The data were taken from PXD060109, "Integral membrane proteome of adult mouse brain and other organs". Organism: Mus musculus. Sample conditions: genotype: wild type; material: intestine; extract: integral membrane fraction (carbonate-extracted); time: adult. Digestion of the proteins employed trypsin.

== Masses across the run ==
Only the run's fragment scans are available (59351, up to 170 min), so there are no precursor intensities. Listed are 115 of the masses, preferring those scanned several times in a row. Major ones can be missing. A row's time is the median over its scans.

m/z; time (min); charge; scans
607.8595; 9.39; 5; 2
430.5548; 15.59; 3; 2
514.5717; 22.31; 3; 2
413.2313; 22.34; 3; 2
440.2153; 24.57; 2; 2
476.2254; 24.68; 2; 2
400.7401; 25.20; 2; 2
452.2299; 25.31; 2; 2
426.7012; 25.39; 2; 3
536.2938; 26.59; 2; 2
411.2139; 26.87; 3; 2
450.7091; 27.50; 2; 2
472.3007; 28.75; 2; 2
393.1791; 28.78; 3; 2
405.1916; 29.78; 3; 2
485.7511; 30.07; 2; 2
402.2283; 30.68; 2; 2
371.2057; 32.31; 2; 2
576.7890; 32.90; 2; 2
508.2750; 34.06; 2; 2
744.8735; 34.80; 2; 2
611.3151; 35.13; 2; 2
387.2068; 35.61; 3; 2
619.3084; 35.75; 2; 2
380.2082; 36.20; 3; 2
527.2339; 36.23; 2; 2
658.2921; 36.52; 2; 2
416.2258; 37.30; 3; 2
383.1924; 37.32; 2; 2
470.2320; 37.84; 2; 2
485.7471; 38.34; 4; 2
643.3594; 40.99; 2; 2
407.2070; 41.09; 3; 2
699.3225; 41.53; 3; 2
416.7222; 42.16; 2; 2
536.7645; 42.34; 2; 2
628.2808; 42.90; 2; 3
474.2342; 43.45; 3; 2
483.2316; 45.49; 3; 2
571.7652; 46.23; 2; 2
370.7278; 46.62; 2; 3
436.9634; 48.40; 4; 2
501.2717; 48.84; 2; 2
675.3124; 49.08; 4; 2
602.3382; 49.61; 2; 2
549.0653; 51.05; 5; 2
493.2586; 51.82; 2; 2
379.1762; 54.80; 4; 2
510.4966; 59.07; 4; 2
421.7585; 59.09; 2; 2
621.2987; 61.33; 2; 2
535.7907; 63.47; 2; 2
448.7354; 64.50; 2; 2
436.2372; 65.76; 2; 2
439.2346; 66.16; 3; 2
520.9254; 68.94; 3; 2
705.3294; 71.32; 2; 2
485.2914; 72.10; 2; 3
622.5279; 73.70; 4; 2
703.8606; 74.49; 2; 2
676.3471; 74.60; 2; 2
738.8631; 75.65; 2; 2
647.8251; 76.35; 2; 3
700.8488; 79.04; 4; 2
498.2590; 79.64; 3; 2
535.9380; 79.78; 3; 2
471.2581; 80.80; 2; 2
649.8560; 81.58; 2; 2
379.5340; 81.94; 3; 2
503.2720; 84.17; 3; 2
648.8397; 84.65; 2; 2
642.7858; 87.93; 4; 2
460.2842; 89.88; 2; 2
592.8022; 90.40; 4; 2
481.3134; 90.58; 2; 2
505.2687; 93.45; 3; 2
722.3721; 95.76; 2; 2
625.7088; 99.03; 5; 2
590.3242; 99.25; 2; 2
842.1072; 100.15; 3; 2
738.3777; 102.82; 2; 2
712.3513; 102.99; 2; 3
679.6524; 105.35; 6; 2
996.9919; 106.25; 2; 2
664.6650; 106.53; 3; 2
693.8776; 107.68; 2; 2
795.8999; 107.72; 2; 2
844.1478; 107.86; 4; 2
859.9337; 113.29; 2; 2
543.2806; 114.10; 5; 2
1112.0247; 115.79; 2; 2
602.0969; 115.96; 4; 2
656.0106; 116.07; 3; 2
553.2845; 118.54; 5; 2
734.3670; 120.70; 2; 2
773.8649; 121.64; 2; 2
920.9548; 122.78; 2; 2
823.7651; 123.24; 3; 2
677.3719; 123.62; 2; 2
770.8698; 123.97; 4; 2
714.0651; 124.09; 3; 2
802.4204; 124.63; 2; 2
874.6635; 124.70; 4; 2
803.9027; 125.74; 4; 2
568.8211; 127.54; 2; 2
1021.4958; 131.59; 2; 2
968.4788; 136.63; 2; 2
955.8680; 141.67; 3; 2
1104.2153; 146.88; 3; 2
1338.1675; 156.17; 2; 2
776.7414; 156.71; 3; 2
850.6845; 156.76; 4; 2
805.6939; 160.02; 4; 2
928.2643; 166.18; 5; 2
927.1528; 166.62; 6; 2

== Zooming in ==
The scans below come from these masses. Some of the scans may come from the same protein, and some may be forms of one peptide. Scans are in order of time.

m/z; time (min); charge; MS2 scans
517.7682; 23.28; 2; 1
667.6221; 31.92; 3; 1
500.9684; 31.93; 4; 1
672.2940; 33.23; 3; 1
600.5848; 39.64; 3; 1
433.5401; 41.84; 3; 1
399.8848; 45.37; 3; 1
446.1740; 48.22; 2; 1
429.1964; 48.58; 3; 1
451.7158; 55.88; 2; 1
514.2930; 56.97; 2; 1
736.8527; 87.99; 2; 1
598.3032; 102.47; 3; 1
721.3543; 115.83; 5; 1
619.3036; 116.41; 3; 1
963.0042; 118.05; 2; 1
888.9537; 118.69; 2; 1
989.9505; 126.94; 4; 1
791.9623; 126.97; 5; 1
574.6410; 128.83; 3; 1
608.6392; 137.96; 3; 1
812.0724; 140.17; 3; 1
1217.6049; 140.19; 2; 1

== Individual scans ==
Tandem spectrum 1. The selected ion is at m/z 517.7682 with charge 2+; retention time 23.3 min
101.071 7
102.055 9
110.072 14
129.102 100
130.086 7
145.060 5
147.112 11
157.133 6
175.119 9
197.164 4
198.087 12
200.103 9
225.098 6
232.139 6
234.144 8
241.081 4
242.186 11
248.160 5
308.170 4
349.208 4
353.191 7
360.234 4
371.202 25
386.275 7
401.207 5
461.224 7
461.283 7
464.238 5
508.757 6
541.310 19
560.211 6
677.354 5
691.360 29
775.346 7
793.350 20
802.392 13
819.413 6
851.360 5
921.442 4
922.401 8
Shortlist:
  LKTC(+47.98)GIHSK: 85%
  other: 15%
Peaks accounted for:
  129.102 y1-H2O
  371.202 y3
  793.350 y7
  541.310 y5
  110.072 imm. H
  147.112 y1
  242.186 b2
  234.144 y2
  353.191 y3-H2O
  775.346 y7-H2O
  461.224 y8^2
  130.086 y1-NH3
  508.757 prec-H2O^2
  921.442 y8
  308.170 int. GIH

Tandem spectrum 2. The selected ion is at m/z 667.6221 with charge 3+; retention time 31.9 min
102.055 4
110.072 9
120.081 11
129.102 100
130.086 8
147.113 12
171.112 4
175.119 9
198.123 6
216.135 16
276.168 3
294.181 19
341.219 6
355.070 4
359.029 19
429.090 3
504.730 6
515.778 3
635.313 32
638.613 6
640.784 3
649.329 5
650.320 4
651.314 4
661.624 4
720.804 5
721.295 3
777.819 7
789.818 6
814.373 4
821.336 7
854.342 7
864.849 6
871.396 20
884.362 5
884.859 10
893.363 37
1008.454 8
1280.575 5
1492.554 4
Shortlist:
  SKGSSNC(+57.02)GGGTHGYNNEFK: 99%
Peaks accounted for:
  129.102 y1-H2O
  893.363 y17^2
  871.396 y7
  294.181 y2
  216.135 b2
  147.113 y1
  120.081 imm. F
  884.859 y17-NH3^2
  110.072 imm. H
  130.086 y1-NH3
  1008.454 y8
  821.336 y15^2
  777.819 y14^2
  854.342 b17^2
  864.849 y16^2
  638.613 y18^3
  789.818 b16^2
  198.123 b2-H2O
  504.730 y8^2
  720.804 y13^2
  884.362 y17-H2O^2
  1280.575 y12
  814.373 y6
  651.314 y5
  102.055 imm. E
  661.624 prec-H2O^3
  276.168 y2-H2O
  640.784 y12^2
  721.295 b7

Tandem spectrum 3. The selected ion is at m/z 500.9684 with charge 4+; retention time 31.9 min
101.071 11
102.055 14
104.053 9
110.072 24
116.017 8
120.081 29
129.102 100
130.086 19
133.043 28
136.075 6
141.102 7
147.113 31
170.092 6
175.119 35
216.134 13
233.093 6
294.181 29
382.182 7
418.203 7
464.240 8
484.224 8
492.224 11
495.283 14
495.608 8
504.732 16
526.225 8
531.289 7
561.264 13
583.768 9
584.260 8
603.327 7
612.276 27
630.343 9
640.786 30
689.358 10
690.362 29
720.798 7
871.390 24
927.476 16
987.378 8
The same neutral mass as scan 2, in a different charge state and at about the same time. Recurring here: scan 2's b2, y1, y2, y7, y8^2, y12^2 and y13^2.
Shortlist:
  SKGSSNC(+57.02)GGGTHGYNNEFK: 99%
Peaks accounted for:
  129.102 y1-H2O
  147.113 y1
  640.786 y12^2
  120.081 imm. F
  294.181 y2
  133.043 imm. C(cam)
  612.276 y11^2
  110.072 imm. H
  871.390 y7
  130.086 y1-NH3
  504.732 y8^2
  102.055 imm. E
  216.134 b2
  561.264 b6
  583.768 y10^2
  720.798 y13^2
  136.075 imm. Y

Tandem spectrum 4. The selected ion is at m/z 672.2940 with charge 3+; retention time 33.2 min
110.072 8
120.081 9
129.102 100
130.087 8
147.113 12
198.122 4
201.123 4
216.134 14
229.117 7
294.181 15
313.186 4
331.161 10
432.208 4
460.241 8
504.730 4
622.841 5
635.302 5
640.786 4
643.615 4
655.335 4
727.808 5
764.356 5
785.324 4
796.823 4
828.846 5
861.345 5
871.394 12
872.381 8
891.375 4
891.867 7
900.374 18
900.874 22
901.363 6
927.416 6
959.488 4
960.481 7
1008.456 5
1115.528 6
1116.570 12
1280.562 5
Shortlist:
  SKGSSNC(+71.04)GGGTHGYNNEFK: 40%
  other: 60%
Peaks accounted for:
  129.102 y1-H2O
  900.874 y17^2 M+1
  900.374 y17^2
  294.181 y2
  216.134 b2
  147.113 y1
  871.394 y7
  120.081 imm. F
  110.072 imm. H
  130.087 y1-NH3
  891.867 y17-NH3^2
  861.345 b17^2
  727.808 y13^2
  1008.456 y8
  1280.562 y12
  891.375 y17-H2O^2
  198.122 b2-H2O
  796.823 b16^2
  504.730 y8^2
  640.786 y12^2

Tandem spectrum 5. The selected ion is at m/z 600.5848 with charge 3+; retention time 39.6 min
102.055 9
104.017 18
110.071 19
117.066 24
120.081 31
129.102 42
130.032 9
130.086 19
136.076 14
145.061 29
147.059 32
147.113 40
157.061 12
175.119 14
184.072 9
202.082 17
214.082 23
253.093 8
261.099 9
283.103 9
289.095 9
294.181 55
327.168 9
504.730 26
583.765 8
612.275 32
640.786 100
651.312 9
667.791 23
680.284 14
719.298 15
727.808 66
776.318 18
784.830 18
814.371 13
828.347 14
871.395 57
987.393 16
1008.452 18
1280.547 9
Against scan 2, the neutral mass is about 201.11 Da lighter. Shared peaks include scan 2's y1, y2, y5, y6, y7, y8, y8^2 and y12^2.
Shortlist:
  GSSNC(+71.04)GGGTHGYNNEFK: 90%
Peaks accounted for:
  640.786 y12^2
  727.808 y13^2
  871.395 y7
  294.181 y2
  129.102 y1-H2O
  147.113 y1
  612.275 y11^2
  120.081 imm. F
  145.061 b2
  504.730 y8^2
  117.066 a2
  214.082 b3-H2O
  130.086 y1-NH3
  110.071 imm. H
  784.830 y14^2
  1008.452 y8
  776.318 y14-NH3^2
  202.082 int. SN
  719.298 y13-NH3^2
  136.076 imm. Y
  828.347 y15^2
  814.371 y6
  289.095 int. NC(+71.04)
  651.312 y5
  102.055 imm. E
  184.072 int. SN-H2O
  261.099 int. NC(+71.04)-CO
  583.765 y10^2

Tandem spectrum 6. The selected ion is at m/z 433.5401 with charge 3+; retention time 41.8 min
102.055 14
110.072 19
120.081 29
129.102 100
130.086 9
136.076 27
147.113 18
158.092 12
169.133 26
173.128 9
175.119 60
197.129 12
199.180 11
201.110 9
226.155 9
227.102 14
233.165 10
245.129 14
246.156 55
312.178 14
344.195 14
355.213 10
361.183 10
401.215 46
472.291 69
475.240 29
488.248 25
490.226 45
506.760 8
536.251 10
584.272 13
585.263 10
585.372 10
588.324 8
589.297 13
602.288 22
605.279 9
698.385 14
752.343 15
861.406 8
Shortlist:
  NGDHC(+71.04)LLYHR: 70%
  other: 30%
Peaks accounted for:
  175.119 y1
  475.240 y3
  136.076 imm. Y
  110.072 imm. H
  312.178 y2
  584.272 y9-NH3^2
  158.092 y1-NH3
  588.324 y4
  506.760 y7^2

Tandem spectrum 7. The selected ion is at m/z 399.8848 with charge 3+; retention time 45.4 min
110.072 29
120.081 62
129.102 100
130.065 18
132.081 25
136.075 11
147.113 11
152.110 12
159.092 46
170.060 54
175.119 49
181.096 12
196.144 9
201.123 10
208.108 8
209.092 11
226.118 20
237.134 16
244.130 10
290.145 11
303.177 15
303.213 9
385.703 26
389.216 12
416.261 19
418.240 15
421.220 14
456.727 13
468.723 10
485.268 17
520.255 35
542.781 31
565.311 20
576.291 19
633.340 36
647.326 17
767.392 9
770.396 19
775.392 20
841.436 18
Shortlist:
  IDKAHLMVDR: 99%
Peaks accounted for:
  175.119 y1
  633.340 y5
  520.255 y4
  542.781 y9^2
  110.072 imm. H
  385.703 y6^2
  565.311 b5
  770.396 y6
  841.436 y7
  485.268 y8^2
  421.220 y7^2
  389.216 y3
  290.145 y2
  201.123 a2
Likely co-fragmented peptide: WVHQAC(+57.02)LQR (3+), giving y2 303.177, y3 416.261, y4 576.291, y5 647.326, y6 775.392

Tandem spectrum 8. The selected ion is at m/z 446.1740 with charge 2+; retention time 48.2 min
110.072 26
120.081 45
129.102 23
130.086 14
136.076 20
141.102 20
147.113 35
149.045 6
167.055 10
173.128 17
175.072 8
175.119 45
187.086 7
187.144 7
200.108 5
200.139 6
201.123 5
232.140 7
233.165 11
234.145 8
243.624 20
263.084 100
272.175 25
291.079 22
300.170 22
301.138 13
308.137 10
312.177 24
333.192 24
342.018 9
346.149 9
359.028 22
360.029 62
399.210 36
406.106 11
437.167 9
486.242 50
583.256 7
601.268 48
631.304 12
Shortlist:
  C(+39.99)FDSSHR: 75%
  other: 25%
Peaks accounted for:
  263.084 a2
  486.242 y4
  601.268 y5
  175.119 y1
  120.081 imm. F
  399.210 y3
  110.072 imm. H
  312.177 y2
  291.079 b2
  243.624 y4^2
  301.138 y5^2
  406.106 b3
  437.167 prec-H2O^2
  175.072 int. SS
  583.256 y5-H2O

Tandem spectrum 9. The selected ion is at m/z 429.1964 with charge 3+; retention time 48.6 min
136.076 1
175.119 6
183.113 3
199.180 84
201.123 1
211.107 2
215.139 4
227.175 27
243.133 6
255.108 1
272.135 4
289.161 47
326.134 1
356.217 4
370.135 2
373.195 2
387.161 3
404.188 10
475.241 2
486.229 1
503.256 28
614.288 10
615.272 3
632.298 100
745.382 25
Shortlist: no confident match

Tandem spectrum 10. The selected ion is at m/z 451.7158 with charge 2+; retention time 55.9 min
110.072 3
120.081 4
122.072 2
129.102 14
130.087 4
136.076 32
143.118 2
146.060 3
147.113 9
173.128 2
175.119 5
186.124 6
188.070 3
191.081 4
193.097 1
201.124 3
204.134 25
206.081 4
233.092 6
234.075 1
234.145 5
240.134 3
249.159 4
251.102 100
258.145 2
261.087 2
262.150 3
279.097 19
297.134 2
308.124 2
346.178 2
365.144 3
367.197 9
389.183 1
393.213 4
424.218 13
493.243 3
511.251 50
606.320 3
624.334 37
Shortlist:
  DYISGYGK: 99%
Peaks accounted for:
  251.102 a2
  511.251 y5
  624.334 y6
  136.076 imm. Y
  204.134 y2
  279.097 b2
  129.102 y1-H2O
  424.218 y4
  367.197 y3
  147.113 y1
  186.124 y2-H2O
  130.087 y1-NH3
  365.144 int. SGYG
  240.134 int. ISG-H2O
  606.320 y6-H2O
  493.243 y5-H2O
  201.124 int. IS
  261.087 b2-H2O
  258.145 int. ISG
  173.128 int. IS-CO
  308.124 int. SGY

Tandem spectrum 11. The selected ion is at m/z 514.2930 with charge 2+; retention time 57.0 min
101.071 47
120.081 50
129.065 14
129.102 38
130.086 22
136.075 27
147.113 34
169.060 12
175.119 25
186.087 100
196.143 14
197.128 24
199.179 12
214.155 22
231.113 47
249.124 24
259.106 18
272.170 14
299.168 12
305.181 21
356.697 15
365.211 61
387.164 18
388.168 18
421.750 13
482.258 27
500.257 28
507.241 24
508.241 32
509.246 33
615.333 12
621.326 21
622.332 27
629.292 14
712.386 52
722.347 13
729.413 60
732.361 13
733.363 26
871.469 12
Shortlist:
  ANLPFGRPR: 98%
Peaks accounted for:
  186.087 b2
  365.211 y6^2
  729.413 y6
  712.386 y6-NH3
  120.081 imm. F
  175.119 y1
  356.697 y6-NH3^2
  272.170 y2
  421.750 y7^2
  615.333 y5-NH3
  169.060 b2-NH3
  299.168 b3

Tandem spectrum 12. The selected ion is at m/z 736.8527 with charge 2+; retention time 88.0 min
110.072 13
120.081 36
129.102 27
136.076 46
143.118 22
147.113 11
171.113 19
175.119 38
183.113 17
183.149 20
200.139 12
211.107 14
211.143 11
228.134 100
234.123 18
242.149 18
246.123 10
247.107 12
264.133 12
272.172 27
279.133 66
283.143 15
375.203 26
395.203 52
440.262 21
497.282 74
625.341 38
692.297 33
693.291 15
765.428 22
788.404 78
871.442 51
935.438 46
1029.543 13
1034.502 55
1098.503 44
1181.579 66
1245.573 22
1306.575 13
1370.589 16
Shortlist:
  INFYM(+15.99)YQGPAPR: 99%
Peaks accounted for:
  228.134 b2
  788.404 y7
  497.282 y5
  1181.579 y10-CH4SO
  1034.502 y9-CH4SO
  871.442 y8-CH4SO
  136.076 imm. Y
  935.438 y8
  1098.503 y9
  625.341 y6
  175.119 y1
  120.081 imm. F
  272.172 y2
  375.203 b3
  1245.573 y10
  440.262 y4
  211.107 b2-NH3
  200.139 a2

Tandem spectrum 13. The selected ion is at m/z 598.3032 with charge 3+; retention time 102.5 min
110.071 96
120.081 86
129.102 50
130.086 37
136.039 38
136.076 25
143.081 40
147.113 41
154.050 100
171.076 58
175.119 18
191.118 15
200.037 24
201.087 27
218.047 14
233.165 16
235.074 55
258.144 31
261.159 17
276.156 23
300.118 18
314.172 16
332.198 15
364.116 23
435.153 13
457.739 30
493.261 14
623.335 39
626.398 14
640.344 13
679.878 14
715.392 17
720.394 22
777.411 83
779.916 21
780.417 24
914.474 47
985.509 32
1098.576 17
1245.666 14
Shortlist:
  SM(+15.99)EAIFLAHGPSFIEK: 99%
Peaks accounted for:
  110.071 imm. H
  120.081 imm. F
  777.411 y7
  171.076 b2-CH4SO
  235.074 b2
  129.102 y1-H2O
  914.474 y8
  147.113 y1
  623.335 y5
  130.086 y1-NH3
  985.509 y9
  258.144 y2-H2O
  457.739 y8^2
  201.087 int. EA
  780.417 y14^2 M+1
  364.116 b3
  276.156 y2
  720.394 y6
  779.916 y14^2
  300.118 b3-CH4SO
  1098.576 y10
  715.392 y13^2
  261.159 int. IF
  233.165 int. IF-CO
  314.172 int. EAI
  332.198 int. AIF
  679.878 y12^2
  1245.666 y11
  493.261 y9^2
  435.153 b4

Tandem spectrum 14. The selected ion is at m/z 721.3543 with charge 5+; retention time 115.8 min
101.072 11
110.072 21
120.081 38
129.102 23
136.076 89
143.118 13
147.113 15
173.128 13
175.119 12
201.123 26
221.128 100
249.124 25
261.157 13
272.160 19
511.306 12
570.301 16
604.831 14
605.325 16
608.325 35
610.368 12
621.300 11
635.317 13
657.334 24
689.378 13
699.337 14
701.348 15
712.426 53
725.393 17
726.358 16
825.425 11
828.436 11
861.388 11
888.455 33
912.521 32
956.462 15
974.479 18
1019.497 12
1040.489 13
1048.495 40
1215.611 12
Shortlist:
  TFPNHYTIVTGLYPESHGIIDNNMYDVHLNK: 90%
Peaks accounted for:
  221.128 a2
  136.076 imm. Y
  1048.495 y18^2
  120.081 imm. F
  888.455 y7
  201.123 int. VT
  249.124 b2
  129.102 y1-H2O
  110.072 imm. H
  272.160 int. TGL
  974.479 b8
  725.393 y6
  726.358 int. PNHYTI
  956.462 b8-H2O
  147.113 y1
  699.337 y18^3
  173.128 int. VT-CO
  261.157 y2
  1019.497 y8
  511.306 y4
  610.368 y5
  861.388 b7
  621.300 int. PESHGI

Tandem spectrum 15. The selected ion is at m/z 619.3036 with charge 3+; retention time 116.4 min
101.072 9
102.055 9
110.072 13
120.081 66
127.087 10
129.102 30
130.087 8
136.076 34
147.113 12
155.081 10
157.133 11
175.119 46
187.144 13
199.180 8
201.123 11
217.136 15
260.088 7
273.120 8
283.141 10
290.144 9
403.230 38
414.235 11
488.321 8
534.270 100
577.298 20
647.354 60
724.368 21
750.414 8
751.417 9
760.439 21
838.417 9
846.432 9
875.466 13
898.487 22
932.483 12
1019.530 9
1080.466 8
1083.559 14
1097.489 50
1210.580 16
Shortlist:
  ALQSVDNAFGM(+15.99)LM(+15.99)EGLK: 60%
  other: 40%
Peaks accounted for:
  120.081 imm. F
  129.102 y1-H2O
  147.113 y1
  157.133 a2
  101.072 imm. Q
  102.055 imm. E
  130.087 y1-NH3

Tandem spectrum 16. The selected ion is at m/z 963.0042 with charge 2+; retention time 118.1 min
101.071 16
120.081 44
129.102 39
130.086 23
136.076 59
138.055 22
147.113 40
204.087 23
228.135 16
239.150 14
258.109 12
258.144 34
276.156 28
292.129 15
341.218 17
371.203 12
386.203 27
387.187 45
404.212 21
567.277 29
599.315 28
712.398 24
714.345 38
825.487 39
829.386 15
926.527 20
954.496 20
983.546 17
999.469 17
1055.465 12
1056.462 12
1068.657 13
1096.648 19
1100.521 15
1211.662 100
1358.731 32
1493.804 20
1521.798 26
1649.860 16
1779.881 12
Shortlist:
  VRDVELLTGLDFYQEK: 99%
Peaks accounted for:
  1211.662 b11
  136.076 imm. Y
  387.187 y3-NH3
  120.081 imm. F
  147.113 y1
  129.102 y1-H2O
  825.487 b7
  714.345 y5
  258.144 y2-H2O
  1358.731 b12
  567.277 y4
  599.315 b5
  276.156 y2
  386.203 y3-H2O
  1521.798 b13
  712.398 b6
  130.086 y1-NH3
  404.212 y3
  954.496 prec-NH3^2
  926.527 b8
  1493.804 a13
  1096.648 b10
  999.469 y8
  983.546 b9
  101.071 imm. Q
  1649.860 b14
  292.129 int. YQ
  829.386 y6
  1100.521 y9
  239.150 b2-NH3
  371.203 b3
  258.109 int. QE

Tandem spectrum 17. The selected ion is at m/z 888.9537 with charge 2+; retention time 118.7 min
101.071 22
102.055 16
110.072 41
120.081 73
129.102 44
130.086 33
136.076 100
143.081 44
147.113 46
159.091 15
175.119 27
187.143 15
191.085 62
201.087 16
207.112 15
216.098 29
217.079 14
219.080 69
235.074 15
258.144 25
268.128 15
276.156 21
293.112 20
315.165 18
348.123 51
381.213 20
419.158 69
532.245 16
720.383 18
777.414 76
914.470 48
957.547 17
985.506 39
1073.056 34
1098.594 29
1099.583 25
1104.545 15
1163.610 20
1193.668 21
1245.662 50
Compared with scan 13, the neutral mass is about 15.99 Da lighter. Recurring here: scan 13's y1, y2, y7, y8, y9, y10 and y11. Shifted by that mass: that scan's b2 to 219.080, b3 to 348.123, b4 to 419.158.
Shortlist:
  SMEAIFLAHGPSFIEK: 99%
Peaks accounted for:
  777.414 y7
  120.081 imm. F
  419.158 b4
  219.080 b2
  191.085 a2
  348.123 b3
  1245.662 y11
  914.470 y8
  147.113 y1
  129.102 y1-H2O
  110.072 imm. H
  985.506 y9
  130.086 y1-NH3
  1098.594 y10
  258.144 y2-H2O
  276.156 y2
  102.055 imm. E
  532.245 b5
  201.087 int. EA

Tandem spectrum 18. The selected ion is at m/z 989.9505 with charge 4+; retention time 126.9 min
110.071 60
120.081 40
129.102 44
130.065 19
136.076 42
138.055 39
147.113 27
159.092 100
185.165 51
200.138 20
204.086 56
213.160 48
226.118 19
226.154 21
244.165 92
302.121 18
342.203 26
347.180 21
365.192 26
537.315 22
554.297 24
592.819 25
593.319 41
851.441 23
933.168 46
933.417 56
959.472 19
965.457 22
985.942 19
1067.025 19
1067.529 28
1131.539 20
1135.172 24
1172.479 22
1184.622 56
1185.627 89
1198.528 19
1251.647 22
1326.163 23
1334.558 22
Shortlist:
  NLHNC(+57.02)VNIIVLADHGMDQ(+0.98)TSC(+57.02)DRVEYMTDYFPK: 30%
  NLHNC(+57.02)VNIIVLADHGMDQTSC(+57.02)DRVEYMTDYFPK picked at isotope +1: 30%
  other: 40%
The extra dalton could be deamidation or an isotope peak.
Peaks accounted for, taking the likeliest candidate:
  244.165 y2
  110.071 imm. H
  933.417 y31^4 M+1
  933.168 y31^4
  129.102 y1-H2O
  136.076 imm. Y
  120.081 imm. F
  147.113 y1
  365.192 b3
  1135.172 b29^3
  554.297 y4
  1172.479 y19^2
  965.457 b8
  226.154 y2-H2O
  347.180 b3-H2O
  200.138 a2

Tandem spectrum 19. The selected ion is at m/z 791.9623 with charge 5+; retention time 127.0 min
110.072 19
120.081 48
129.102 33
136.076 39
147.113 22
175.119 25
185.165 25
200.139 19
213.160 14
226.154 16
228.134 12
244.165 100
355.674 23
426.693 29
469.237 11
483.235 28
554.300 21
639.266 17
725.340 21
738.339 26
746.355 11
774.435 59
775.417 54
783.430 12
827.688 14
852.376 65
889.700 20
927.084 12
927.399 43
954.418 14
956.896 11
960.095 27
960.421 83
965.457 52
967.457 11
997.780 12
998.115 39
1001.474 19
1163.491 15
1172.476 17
Shortlist:
  NLHNC(+57.02)VNIIVLADHGMDQTSC(+57.02)DRVEYMTDYFPK: 90%
Peaks accounted for:
  244.165 y2
  852.376 b7
  965.457 b8
  120.081 imm. F
  998.115 y25^3 M+1
  136.076 imm. Y
  129.102 y1-H2O
  426.693 b7^2
  483.235 b8^2
  960.095 y24^3
  738.339 b6
  185.165 int. IV-CO
  147.113 y1
  554.300 y4
  200.139 a2
  110.072 imm. H
  639.266 b5
  226.154 y2-H2O
  213.160 int. IV
  228.134 b2
  997.780 y25^3

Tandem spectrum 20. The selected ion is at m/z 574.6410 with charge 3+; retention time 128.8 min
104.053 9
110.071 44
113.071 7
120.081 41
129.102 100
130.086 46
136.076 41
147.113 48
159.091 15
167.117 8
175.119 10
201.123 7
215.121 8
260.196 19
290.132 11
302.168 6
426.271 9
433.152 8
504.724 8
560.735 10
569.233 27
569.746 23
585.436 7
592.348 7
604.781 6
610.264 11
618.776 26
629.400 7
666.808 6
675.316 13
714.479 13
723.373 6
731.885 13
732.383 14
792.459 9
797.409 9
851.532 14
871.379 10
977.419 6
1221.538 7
Shortlist:
  KMWDYFHEVLLIK: 99%
Peaks accounted for:
  129.102 y1-H2O
  147.113 y1
  130.086 y1-NH3
  110.071 imm. H
  136.076 imm. Y
  120.081 imm. F
  618.776 b9^2
  260.196 y2
  159.091 imm. W
  732.383 y11^2 M+1
  851.532 y7
  675.316 b10^2
  731.885 y11^2
  714.479 y6
  610.264 b9-NH3^2
  871.379 b6
  560.735 b8-NH3^2
  797.409 y12^2
  426.271 y7^2
  104.053 imm. M
  433.152 int. MWD
  504.724 b7^2
  585.436 y5
  723.373 y11-NH3^2
  666.808 b10-NH3^2

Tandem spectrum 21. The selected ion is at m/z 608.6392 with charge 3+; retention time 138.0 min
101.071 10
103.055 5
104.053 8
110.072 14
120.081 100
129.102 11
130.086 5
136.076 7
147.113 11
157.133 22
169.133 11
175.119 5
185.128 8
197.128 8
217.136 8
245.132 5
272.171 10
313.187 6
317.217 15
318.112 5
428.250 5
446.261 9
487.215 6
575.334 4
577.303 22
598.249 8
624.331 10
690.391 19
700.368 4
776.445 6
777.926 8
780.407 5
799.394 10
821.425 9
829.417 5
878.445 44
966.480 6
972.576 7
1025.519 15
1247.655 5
Shortlist:
  ALQSVDNAFGMLMEGLK: 99%
Peaks accounted for:
  120.081 imm. F
  878.445 y8
  577.303 y5
  157.133 a2
  690.391 y6
  317.217 y3
  1025.519 y9
  147.113 y1
  129.102 y1-H2O
  799.394 b8
  101.071 imm. Q
  446.261 y4
  821.425 y7
  217.136 int. ML-CO
  185.128 b2
  104.053 imm. M
  313.187 b3
  130.086 y1-NH3
  428.250 y4-H2O
  245.132 int. ML
  318.112 int. MEG

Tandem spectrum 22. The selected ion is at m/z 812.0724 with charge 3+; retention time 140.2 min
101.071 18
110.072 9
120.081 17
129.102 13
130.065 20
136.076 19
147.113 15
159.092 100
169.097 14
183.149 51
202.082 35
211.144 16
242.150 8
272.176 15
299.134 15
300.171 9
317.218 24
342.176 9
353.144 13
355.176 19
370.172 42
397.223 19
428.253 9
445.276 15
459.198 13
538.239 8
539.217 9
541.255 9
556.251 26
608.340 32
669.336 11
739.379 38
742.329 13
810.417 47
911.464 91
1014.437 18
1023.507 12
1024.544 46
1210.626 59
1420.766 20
Shortlist:
  SNPAWWSGQPIWLTAMYQGLK: 99%
Peaks accounted for:
  159.092 imm. W
  911.464 y8
  1210.626 y10
  183.149 int. PI-CO
  810.417 y7
  1024.544 y9
  370.172 b4
  739.379 y6
  202.082 b2
  608.340 y5
  556.251 b5
  317.218 y3
  1420.766 y12
  355.176 int. PAW
  397.223 int. PIW
  136.076 imm. Y
  101.071 imm. Q
  1014.437 b9
  211.144 int. PI
  272.176 int. IW-CO
  445.276 y4
  147.113 y1
  299.134 b3
  169.097 int. PA
  459.198 int. WSGQ
  742.329 b6
  129.102 y1-H2O
  353.144 b4-NH3
  342.176 a4
  300.171 int. IW
  428.253 y4-NH3
  541.255 int. PAWW
  538.239 b5-H2O

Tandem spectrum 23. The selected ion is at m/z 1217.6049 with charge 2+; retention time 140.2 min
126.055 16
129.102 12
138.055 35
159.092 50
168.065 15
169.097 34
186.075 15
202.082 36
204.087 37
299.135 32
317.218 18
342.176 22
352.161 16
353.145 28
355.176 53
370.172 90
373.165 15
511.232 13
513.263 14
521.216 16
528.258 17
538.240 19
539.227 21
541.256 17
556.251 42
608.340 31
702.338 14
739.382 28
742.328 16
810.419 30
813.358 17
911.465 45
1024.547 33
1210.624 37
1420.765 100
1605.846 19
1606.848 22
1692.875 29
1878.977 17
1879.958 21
Same neutral mass as scan 22, at another charge and at about the same time. The peaks in common include scan 22's y3, y5, y6, y7, y8, y9, y10 and y12.
Shortlist:
  SNPAWWSGQPIWLTAMYQGLK: 99%
Peaks accounted for:
  1420.765 y12
  370.172 b4
  355.176 int. PAW
  159.092 imm. W
  911.465 y8
  556.251 b5
  1210.624 y10
  202.082 b2
  169.097 int. PA
  1024.547 y9
  299.135 b3
  608.340 y5
  810.419 y7
  1692.875 y15
  353.145 b4-NH3
  739.382 y6
  342.176 a4
  1606.848 y14 M+1
  539.227 b5-NH3
  1605.846 y14
  538.240 b5-H2O
  317.218 y3
  528.258 a5
  541.256 int. PAWW
  352.161 b4-H2O
  742.328 b6
  373.165 int. WW
  129.102 y1-H2O

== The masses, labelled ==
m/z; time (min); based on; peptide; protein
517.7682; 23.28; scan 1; LKTC(+47.98)GIHSK; Enpp3
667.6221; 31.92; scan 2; SKGSSNC(+57.02)GGGTHGYNNEFK; Enpp3
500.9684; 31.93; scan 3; SKGSSNC(+57.02)GGGTHGYNNEFK; Enpp3
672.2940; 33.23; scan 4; SKGSSNC(+71.04)GGGTHGYNNEFK (only a guess); Enpp3, if the peptide is right
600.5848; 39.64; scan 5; GSSNC(+71.04)GGGTHGYNNEFK; Enpp3
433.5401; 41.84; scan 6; NGDHC(+71.04)LLYHR (uncertain); Enpp3, if the peptide is right
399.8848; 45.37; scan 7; IDKAHLMVDR; Enpp3
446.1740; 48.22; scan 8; C(+39.99)FDSSHR (uncertain); Enpp3, if the peptide is right
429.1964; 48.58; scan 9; unlabelled; -
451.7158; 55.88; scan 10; DYISGYGK; Enpp3
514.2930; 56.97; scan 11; ANLPFGRPR; Enpp3
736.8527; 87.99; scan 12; INFYM(+15.99)YQGPAPR; Enpp3
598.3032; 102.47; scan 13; SM(+15.99)EAIFLAHGPSFIEK; Enpp3
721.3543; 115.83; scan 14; TFPNHYTIVTGLYPESHGIIDNNMYDVHLNK; Enpp3
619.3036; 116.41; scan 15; ALQSVDNAFGM(+15.99)LM(+15.99)EGLK (uncertain); Enpp3, if the peptide is right
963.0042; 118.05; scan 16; VRDVELLTGLDFYQEK; Enpp3
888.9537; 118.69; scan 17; SMEAIFLAHGPSFIEK; Enpp3
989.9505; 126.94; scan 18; NLHNC(+57.02)VNIIVLADHGMDQ(+0.98)TSC(+57.02)DRVEYMTDYFPK (only a guess); Enpp3, if the peptide is right
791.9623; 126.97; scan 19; NLHNC(+57.02)VNIIVLADHGMDQTSC(+57.02)DRVEYMTDYFPK; Enpp3
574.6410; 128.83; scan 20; KMWDYFHEVLLIK; Enpp3
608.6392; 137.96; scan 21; ALQSVDNAFGMLMEGLK; Enpp3
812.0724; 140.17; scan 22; SNPAWWSGQPIWLTAMYQGLK; Enpp3
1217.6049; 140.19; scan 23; SNPAWWSGQPIWLTAMYQGLK; Enpp3

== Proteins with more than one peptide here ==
- Scans 1, 2, 3, 5, 7, 10, 11, 12, 13, 14, 16, 17, 19, 20, 21, 22 and 23: 14 peptides of Ectonucleotide pyrophosphatase/phosphodiesterase family member 3 (Enpp3, Q6DYE8). These scans cover residues 187-195, 205-235, 245-265, 341-357, 360-404, 455-464, 471-505, 606-614, 629-636, 722-734 and 838-853 of its 874 residues. Scans 4, 6, 8, 15 and 18 may belong here too.